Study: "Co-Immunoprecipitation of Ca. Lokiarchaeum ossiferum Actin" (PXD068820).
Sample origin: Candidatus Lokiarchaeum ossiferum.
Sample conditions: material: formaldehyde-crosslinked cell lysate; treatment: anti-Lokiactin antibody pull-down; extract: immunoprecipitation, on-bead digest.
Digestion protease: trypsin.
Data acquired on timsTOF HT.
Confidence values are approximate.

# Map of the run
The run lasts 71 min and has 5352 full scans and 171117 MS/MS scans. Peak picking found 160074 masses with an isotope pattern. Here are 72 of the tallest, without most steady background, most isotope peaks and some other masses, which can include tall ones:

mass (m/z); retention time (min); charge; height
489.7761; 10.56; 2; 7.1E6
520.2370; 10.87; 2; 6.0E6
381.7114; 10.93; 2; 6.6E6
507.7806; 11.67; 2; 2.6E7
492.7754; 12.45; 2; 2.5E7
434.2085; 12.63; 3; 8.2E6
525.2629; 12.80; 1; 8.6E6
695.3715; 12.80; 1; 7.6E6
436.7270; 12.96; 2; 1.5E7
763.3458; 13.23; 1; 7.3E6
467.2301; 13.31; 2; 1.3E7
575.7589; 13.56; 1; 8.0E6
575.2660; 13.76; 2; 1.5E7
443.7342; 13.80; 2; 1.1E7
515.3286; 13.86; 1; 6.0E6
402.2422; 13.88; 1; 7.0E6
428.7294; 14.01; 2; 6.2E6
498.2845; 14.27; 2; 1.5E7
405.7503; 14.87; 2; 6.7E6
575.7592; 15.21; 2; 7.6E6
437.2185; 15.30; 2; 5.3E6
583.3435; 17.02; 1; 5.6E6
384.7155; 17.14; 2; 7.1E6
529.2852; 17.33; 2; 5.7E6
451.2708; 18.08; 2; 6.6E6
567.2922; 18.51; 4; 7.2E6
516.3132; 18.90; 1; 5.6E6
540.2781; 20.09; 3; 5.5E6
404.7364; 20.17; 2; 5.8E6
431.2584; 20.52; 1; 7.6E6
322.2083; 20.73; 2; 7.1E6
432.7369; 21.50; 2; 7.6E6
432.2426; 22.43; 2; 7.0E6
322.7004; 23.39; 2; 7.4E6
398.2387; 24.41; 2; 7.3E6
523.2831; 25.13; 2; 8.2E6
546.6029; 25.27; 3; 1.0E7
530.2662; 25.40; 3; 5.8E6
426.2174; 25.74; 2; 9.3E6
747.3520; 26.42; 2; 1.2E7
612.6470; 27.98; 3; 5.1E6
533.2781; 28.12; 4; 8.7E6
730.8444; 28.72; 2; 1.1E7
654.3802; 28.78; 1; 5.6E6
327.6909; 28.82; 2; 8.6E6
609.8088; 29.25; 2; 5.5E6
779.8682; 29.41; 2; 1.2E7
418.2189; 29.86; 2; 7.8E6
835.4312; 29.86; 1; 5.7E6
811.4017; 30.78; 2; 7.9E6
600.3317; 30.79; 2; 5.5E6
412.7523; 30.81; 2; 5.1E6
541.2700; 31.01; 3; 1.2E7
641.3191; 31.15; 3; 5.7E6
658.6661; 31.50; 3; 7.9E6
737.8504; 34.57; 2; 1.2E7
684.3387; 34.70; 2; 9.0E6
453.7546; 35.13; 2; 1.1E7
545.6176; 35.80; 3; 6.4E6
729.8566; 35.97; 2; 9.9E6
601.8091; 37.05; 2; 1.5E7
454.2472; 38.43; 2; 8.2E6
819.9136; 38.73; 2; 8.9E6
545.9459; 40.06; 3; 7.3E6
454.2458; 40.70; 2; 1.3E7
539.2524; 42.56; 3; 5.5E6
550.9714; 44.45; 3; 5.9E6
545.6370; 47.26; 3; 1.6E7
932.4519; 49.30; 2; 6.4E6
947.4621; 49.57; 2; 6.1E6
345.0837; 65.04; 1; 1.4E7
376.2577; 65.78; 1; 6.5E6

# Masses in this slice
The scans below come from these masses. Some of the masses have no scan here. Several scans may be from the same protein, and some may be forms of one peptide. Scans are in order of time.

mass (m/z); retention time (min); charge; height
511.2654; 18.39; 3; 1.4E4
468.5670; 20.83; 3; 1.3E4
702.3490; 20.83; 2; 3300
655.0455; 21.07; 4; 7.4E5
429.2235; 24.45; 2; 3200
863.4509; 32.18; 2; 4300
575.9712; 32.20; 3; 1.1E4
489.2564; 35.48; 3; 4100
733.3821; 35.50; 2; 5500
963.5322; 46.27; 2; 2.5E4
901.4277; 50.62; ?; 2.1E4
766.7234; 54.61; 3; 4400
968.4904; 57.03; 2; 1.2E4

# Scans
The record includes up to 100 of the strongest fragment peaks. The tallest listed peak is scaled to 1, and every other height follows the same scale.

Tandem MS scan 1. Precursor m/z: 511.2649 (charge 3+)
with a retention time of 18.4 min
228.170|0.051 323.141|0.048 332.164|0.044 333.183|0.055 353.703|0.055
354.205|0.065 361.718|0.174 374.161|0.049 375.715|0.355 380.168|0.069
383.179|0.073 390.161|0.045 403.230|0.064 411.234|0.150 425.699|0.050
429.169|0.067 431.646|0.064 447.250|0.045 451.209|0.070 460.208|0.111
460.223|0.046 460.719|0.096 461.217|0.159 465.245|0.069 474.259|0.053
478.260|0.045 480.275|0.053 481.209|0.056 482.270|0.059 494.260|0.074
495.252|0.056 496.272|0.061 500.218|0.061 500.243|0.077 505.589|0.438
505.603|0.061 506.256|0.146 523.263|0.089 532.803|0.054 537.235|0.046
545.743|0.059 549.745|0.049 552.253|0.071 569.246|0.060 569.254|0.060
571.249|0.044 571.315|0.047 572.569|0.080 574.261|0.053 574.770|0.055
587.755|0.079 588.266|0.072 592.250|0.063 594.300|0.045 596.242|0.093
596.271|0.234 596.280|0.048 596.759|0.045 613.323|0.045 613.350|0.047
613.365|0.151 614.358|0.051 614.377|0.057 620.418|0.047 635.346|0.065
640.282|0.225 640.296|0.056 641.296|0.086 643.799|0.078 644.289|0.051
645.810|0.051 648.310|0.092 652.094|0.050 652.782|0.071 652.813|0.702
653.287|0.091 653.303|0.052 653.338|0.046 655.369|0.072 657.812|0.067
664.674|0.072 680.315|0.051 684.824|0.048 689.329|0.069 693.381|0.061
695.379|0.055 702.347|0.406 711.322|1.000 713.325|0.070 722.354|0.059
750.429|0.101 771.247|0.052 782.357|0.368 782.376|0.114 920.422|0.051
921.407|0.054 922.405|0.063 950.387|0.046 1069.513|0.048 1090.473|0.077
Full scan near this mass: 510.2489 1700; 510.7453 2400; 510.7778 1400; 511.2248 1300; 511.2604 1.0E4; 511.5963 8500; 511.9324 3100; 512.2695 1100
First choice: KVITGNHAAAYAC[+57.0215]R (very strong, 99%)
Source protein: Ketoisovalerate oxidoreductase subunit VorA (NEF87_002289, A0ABY6HU73)
Labelled peaks: b2 at 228.170 | b7 2+ at 375.715 | int. GNHA at 380.168 | b8 2+ at 411.234 | y8 2+ at 460.208 | b10 2+ at 482.270 | precursor-NH3 3+ at 505.589 | y10-NH3 2+ at 537.235 | y10 2+ at 545.743 | y4 at 569.254 | y11-NH3 2+ at 587.755 | y11 2+ at 596.271 | b6 at 613.365 | y5 at 640.282 | y12-H2O 2+ at 643.799 | y12-NH3 2+ at 644.289 | y12 2+ at 652.813 | y13 2+ at 702.347 | y6 at 711.322 | b7 at 750.429 | y7 at 782.357 | y10 at 1090.473

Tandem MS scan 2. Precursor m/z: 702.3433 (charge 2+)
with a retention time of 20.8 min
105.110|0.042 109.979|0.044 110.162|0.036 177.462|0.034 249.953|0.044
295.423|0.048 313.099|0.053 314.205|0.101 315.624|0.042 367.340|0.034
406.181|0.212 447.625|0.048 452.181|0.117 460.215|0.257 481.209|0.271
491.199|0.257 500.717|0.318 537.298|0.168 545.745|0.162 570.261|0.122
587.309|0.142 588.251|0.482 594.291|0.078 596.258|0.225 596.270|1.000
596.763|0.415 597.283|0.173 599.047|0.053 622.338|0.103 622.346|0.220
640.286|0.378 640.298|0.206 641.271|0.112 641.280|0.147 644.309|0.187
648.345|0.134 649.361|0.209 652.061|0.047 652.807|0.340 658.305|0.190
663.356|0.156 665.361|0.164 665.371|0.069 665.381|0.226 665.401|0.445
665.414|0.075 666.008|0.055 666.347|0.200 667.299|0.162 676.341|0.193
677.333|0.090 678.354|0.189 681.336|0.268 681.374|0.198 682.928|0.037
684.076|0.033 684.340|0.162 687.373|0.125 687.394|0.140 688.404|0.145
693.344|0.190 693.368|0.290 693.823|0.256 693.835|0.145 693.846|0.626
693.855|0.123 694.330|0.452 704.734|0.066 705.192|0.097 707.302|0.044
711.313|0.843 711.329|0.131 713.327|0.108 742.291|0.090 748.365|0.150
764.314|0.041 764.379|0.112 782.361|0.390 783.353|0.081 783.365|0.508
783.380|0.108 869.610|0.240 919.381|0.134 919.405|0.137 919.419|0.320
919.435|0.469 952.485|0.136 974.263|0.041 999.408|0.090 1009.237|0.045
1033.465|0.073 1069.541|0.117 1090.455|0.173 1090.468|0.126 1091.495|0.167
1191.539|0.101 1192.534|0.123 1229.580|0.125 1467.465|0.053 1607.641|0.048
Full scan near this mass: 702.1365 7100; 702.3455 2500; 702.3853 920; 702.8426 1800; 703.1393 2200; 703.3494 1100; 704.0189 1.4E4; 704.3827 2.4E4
Compared with scan 1, the neutral mass is about 128.10 Da lighter. The peaks in common include that scan's y5, y6, y7, y8 2+, y10, y10 2+, y11 2+ and y12 2+. Shifted by that mass: scan 1's b7 to 622.338 (b6 here).
First choice: VITGNHAAAYAC[+57.0215]R (very strong, 99%)
Source protein: Ketoisovalerate oxidoreductase subunit VorA (NEF87_002289, A0ABY6HU73)
Labelled peaks: b3 at 314.205 | y3 at 406.181 | y8 2+ at 460.215 | y10 2+ at 545.745 | y11 2+ at 596.270 | b6 at 622.338 | y5 at 640.286 | y12-NH3 2+ at 644.309 | y12 2+ at 652.807 | a7 at 665.371 | b7-NH3 at 676.341 | precursor-H2O 2+ at 693.344 | b7 at 693.368 | precursor-NH3 2+ at 693.835 | y6 at 711.329 | y7 at 782.361 | y8 at 919.419 | y9 at 1033.465 | b11 at 1069.541 | y10 at 1090.468 | y11 at 1191.539 | y11 isotope at 1192.534 | b12 at 1229.580

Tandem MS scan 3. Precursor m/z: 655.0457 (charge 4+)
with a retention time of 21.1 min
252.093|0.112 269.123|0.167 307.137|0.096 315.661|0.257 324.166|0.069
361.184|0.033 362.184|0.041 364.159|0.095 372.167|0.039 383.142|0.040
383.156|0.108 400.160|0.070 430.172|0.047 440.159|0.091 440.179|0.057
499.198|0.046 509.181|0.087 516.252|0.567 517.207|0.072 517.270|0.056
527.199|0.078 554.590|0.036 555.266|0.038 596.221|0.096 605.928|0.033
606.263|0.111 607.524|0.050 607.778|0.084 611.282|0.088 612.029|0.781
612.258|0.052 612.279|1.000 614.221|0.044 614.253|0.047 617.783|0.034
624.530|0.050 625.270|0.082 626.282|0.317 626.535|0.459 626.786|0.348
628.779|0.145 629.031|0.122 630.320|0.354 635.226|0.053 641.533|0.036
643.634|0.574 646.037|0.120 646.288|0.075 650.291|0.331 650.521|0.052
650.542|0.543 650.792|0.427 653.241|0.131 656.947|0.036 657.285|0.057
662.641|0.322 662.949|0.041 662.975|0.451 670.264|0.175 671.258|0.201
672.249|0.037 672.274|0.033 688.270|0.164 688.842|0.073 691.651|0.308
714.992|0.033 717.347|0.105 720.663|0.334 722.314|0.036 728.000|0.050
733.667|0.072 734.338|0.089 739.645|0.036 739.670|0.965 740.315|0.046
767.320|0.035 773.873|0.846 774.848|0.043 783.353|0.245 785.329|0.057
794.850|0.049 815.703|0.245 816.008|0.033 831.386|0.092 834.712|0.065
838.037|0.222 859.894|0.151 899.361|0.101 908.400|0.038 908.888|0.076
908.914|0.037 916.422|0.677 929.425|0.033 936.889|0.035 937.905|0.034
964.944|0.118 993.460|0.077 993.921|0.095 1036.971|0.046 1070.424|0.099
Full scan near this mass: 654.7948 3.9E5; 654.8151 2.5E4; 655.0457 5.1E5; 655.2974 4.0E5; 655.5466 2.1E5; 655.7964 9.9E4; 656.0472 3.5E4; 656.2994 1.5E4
First choice: unknown

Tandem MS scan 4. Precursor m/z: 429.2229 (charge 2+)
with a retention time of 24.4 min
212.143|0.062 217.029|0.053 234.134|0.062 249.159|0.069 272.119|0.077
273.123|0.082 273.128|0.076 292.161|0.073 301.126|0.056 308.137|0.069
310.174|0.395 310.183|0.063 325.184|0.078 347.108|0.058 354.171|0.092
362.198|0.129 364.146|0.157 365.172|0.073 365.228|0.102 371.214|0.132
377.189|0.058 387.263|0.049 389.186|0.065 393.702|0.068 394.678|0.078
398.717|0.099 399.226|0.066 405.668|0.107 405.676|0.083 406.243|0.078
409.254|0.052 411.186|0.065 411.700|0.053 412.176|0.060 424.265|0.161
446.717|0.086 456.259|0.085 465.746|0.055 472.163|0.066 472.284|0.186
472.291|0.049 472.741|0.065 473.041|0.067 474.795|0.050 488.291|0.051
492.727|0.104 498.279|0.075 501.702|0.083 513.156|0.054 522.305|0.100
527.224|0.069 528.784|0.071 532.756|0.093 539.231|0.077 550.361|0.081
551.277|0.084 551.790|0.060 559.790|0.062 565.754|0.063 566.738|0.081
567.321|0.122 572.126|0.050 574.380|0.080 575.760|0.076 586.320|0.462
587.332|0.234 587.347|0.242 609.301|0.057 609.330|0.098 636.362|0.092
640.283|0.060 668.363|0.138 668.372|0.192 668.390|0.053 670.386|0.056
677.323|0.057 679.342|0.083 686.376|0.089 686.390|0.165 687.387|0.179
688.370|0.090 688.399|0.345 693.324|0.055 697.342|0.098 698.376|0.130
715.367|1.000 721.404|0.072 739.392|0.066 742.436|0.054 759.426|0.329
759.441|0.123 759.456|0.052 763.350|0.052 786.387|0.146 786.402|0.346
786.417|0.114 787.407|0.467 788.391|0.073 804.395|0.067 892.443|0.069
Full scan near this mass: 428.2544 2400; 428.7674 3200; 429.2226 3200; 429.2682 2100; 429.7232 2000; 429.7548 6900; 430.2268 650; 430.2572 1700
First choice: AAEYIYK (strong, 95%)
Source protein: HEAT repeat domain-containing protein (NEF87_004828, A0ABY6HYS8)
Labelled peaks: b3 at 272.119 | y2 at 310.174 | int. AEY at 364.146 | y6 2+ at 393.702 | y4 at 586.320 | b6-H2O at 693.324 | y5-H2O at 697.342 | y5 at 715.367 | y6 at 786.402

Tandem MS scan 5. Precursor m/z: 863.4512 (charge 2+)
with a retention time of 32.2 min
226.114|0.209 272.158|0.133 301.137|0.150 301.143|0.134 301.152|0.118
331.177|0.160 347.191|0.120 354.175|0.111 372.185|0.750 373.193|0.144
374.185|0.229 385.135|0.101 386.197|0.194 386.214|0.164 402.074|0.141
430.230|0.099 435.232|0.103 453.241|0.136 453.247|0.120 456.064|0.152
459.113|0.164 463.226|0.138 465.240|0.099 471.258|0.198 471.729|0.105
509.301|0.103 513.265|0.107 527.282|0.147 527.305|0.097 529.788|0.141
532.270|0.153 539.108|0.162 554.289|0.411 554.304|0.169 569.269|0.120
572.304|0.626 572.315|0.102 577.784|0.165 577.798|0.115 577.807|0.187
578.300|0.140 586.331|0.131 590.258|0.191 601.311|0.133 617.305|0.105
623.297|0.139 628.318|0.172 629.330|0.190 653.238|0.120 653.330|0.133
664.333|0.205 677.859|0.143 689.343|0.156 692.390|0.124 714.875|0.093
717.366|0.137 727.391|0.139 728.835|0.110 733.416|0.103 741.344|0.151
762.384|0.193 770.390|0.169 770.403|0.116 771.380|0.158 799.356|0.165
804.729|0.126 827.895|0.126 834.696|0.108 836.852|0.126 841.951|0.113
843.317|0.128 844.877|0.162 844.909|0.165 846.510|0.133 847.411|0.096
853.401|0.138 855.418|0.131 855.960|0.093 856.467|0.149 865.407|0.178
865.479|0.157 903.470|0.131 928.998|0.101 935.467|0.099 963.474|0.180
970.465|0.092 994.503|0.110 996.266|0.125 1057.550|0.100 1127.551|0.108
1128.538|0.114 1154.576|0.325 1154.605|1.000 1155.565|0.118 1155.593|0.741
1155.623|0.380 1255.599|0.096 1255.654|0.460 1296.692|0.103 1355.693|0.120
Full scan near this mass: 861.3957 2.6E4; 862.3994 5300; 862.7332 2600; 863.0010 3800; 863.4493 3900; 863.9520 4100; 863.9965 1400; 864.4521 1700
First choice: SVNAVTPPGMSVRPEGK (very strong, 99%)
Source protein: Ketoisovalerate oxidoreductase subunit VorA (NEF87_002289, A0ABY6HU73)
Labelled peaks: b3 at 301.152 | b4-H2O at 354.175 | b4 at 372.185 | y4 at 430.230 | b5-H2O at 453.247 | b5 at 471.258 | b6-H2O at 554.289 | b6 at 572.304 | y11 2+ at 577.807 | y5 at 586.331 | y12 2+ at 628.318 | y13 2+ at 677.859 | y15 2+ at 770.403 | y8 at 903.470 | y10 at 1057.550 | y11 at 1154.605 | y12 at 1255.654 | b13 at 1296.692

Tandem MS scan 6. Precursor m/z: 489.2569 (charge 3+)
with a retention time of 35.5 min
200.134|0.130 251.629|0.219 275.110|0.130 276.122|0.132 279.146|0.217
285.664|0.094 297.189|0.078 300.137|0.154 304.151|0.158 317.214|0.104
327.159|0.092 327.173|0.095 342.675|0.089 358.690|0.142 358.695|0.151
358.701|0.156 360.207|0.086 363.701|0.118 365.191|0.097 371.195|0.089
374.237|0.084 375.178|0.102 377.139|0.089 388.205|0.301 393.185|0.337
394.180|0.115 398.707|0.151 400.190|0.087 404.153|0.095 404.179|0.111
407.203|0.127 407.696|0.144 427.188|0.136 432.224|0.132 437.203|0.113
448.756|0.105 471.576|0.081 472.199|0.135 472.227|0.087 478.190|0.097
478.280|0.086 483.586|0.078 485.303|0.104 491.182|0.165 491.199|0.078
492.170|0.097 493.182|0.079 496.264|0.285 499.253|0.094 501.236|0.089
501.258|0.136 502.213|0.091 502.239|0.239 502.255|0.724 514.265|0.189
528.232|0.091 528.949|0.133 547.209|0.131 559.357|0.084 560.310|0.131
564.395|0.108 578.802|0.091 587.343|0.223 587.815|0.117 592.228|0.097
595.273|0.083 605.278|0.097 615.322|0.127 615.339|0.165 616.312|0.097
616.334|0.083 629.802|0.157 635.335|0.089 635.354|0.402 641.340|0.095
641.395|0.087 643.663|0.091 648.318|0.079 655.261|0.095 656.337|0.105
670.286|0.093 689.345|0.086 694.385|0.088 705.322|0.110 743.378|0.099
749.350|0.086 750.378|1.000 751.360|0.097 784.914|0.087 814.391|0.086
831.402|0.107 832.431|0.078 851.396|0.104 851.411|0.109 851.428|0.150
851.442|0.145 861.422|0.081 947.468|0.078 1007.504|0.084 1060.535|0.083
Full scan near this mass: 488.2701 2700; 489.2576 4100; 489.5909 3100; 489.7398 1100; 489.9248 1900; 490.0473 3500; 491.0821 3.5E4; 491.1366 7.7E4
First choice: HHINLTDFNNIK (very strong, 99%)
Source protein: Ketoisovalerate oxidoreductase subunit VorA (NEF87_002289, A0ABY6HU73)
Labelled peaks: b4 2+ at 251.629 | b6 2+ at 358.695 | a3 at 360.207 | int. HIN at 365.191 | y3 at 374.237 | b3 at 388.205 | b7-H2O 2+ at 407.203 | b7-NH3 2+ at 407.696 | int. TDFN at 478.190 | int. HINL at 478.280 | precursor-NH3 3+ at 483.586 | b4 at 502.255 | a5 at 587.343 | y10-NH3 2+ at 587.815 | b10-NH3 2+ at 595.273 | b5 at 615.339 | y5 at 635.354 | y11-NH3 2+ at 656.337 | y6 at 750.378 | b7-NH3 at 814.391 | b7 at 831.402 | y7 at 851.428 | y8-NH3 at 947.468 | y9-H2O at 1060.535

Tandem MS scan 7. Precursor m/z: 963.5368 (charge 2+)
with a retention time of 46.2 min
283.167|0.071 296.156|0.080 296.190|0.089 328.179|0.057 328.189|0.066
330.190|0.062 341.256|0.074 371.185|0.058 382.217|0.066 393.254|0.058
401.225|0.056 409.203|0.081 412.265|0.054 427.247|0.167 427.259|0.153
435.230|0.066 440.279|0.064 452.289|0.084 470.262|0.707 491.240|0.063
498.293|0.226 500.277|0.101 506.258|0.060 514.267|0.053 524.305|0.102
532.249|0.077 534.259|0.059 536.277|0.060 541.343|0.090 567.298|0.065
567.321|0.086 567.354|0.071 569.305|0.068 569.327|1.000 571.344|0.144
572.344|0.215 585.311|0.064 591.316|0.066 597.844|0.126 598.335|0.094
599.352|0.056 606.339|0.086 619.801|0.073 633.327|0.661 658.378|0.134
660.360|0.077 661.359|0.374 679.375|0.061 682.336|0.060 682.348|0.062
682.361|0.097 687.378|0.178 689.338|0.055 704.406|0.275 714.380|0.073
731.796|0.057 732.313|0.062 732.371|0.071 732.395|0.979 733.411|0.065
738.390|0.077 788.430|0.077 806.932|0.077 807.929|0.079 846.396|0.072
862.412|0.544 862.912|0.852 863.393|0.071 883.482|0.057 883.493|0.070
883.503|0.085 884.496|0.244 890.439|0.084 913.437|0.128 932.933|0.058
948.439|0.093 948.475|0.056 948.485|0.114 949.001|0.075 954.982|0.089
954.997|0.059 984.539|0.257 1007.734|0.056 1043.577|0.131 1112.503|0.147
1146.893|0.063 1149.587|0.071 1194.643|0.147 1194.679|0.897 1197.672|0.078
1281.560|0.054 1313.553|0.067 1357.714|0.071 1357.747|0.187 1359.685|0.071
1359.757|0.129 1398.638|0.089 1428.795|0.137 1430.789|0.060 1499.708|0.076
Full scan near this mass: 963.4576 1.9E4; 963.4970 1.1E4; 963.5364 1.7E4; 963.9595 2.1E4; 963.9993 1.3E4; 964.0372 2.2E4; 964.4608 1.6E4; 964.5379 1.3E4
First choice: VEVVAAYPITPQSPVVEK (very strong, 99%)
Source protein: Ketoisovalerate oxidoreductase subunit VorA (NEF87_002289, A0ABY6HU73)
Labelled peaks: b3 at 328.189 | b4 at 427.259 | b5 at 498.293 | b6 at 569.327 | y5 at 571.344 | y11 2+ at 597.844 | y6 at 658.378 | y12 2+ at 679.375 | a7 at 704.406 | b7-H2O at 714.380 | b7 at 732.395 | y8 at 883.493 | y9 at 984.539 | b10 at 1043.577 | y11 at 1194.679 | y12 at 1357.747 | y13 at 1428.795

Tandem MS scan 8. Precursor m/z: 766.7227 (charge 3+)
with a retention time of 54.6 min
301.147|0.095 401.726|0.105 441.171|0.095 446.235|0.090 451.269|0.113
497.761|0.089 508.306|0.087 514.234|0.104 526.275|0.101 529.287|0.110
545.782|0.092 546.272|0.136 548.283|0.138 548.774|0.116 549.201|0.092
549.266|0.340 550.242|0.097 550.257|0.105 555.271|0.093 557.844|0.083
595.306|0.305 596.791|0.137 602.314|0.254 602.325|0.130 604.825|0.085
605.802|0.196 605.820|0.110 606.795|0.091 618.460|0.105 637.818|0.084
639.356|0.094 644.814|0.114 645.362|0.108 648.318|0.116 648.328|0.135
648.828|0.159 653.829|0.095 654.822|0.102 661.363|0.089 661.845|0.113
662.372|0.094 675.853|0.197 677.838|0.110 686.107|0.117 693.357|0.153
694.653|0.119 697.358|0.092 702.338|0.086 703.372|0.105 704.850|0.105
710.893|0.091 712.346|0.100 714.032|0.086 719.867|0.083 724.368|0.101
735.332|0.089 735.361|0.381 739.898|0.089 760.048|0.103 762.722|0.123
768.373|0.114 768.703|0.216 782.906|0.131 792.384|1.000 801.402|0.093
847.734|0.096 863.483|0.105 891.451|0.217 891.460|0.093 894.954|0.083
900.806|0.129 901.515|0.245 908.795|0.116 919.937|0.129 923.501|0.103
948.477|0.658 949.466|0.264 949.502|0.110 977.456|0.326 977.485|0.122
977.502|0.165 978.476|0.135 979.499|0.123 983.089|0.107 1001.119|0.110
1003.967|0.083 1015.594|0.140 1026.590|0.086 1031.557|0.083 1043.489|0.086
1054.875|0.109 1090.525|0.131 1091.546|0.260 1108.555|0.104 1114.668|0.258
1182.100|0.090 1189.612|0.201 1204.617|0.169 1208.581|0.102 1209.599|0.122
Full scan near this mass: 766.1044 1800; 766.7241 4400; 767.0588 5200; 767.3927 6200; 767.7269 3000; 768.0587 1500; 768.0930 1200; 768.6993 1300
First choice: AYKAEDAEVLIFGVGSVASESR (strong, 90%)
Source protein: Ketoisovalerate oxidoreductase subunit VorA (NEF87_002289, A0ABY6HU73)
Labelled peaks: y9 2+ at 446.235 | b10 2+ at 545.782 | y11 2+ at 548.283 | y5 at 549.266 | b11 2+ at 602.314 | y12 2+ at 604.825 | y6 at 648.328 | y13 2+ at 661.363 | b12 2+ at 675.853 | y14 2+ at 710.893 | y7 at 735.361 | y8 at 792.384 | y9 at 891.451 | y10 at 948.477 | a9 at 949.466 | b9 at 977.456 | b10 at 1090.525

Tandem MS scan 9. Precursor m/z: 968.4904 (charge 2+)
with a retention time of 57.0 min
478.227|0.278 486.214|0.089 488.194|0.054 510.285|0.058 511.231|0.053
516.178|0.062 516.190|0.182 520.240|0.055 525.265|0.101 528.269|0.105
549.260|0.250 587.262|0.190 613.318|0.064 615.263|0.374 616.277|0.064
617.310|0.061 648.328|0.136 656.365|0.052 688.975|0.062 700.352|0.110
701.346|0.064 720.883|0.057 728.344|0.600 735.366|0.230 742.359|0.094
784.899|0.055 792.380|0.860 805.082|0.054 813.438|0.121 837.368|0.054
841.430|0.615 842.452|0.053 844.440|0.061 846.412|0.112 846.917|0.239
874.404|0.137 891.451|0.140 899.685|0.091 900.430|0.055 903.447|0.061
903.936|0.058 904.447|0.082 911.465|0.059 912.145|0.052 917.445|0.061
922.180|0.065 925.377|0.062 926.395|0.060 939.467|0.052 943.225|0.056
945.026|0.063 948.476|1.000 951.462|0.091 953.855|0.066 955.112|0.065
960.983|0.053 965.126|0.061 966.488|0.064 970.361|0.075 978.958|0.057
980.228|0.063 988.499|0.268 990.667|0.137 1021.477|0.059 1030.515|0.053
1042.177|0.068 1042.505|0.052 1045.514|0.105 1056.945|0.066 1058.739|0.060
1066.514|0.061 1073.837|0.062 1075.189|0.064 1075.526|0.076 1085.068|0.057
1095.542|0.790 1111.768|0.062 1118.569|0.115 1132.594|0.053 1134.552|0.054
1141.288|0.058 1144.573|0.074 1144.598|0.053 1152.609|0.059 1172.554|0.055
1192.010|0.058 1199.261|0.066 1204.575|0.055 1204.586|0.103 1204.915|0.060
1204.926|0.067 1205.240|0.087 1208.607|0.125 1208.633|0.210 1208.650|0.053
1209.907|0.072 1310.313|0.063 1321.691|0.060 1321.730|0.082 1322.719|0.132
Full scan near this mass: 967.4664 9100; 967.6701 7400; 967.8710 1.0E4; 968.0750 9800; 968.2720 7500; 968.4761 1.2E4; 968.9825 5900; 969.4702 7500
Relative to scan 8, this peptide measures about 362.18 Da lighter. Shared peaks include scan 8's y5, y6, y7, y8, y9 and y10. Moved by the same mass: that scan's b9 to 615.263 (b6 here), b10 to 728.344 (b7 here).
First choice: AEDAEVLIFGVGSVASESR (very strong, 99%)
Source protein: Ketoisovalerate oxidoreductase subunit VorA (NEF87_002289, A0ABY6HU73)
Labelled peaks: y4 at 478.227 | b5 at 516.190 | y5 at 549.260 | b6 at 615.263 | y6 at 648.328 | a7 at 700.352 | b7 at 728.344 | y7 at 735.366 | y8 at 792.380 | a8 at 813.438 | b8 at 841.430 | y9 at 891.451 | y10 at 948.476 | b9 at 988.499 | b10 at 1045.514 | y11 at 1095.542 | b11 at 1144.598 | y12 at 1208.633 | y13 at 1321.730

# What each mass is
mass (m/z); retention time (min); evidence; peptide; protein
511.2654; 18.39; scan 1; KVITGNHAAAYAC[+57.0215]R; Ketoisovalerate oxidoreductase subunit VorA (A0ABY6HU73)
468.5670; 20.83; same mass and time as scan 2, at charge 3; VITGNHAAAYAC[+57.0215]R; Ketoisovalerate oxidoreductase subunit VorA (A0ABY6HU73)
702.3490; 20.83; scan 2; VITGNHAAAYAC[+57.0215]R; Ketoisovalerate oxidoreductase subunit VorA (A0ABY6HU73)
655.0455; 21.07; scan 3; unlabelled; -
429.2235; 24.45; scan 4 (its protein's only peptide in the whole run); AAEYIYK; HEAT repeat domain-containing protein (A0ABY6HYS8) (rests on one peptide)
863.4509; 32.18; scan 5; SVNAVTPPGMSVRPEGK; Ketoisovalerate oxidoreductase subunit VorA (A0ABY6HU73)
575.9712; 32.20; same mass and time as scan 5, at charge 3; SVNAVTPPGMSVRPEGK; Ketoisovalerate oxidoreductase subunit VorA (A0ABY6HU73)
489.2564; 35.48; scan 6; HHINLTDFNNIK; Ketoisovalerate oxidoreductase subunit VorA (A0ABY6HU73)
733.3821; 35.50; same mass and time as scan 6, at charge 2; HHINLTDFNNIK; Ketoisovalerate oxidoreductase subunit VorA (A0ABY6HU73)
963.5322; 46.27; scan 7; VEVVAAYPITPQSPVVEK; Ketoisovalerate oxidoreductase subunit VorA (A0ABY6HU73)
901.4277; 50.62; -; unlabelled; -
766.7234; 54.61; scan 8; AYKAEDAEVLIFGVGSVASESR; Ketoisovalerate oxidoreductase subunit VorA (A0ABY6HU73)
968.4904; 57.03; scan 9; AEDAEVLIFGVGSVASESR; Ketoisovalerate oxidoreductase subunit VorA (A0ABY6HU73)

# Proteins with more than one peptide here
- Scans 1, 2, 5, 6, 7, 8 and 9: 7 peptides of Ketoisovalerate oxidoreductase subunit VorA (NEF87_002289, A0ABY6HU73). These scans cover residues 5-18, 22-39, 197-225 and 269-290 of its 417 residues.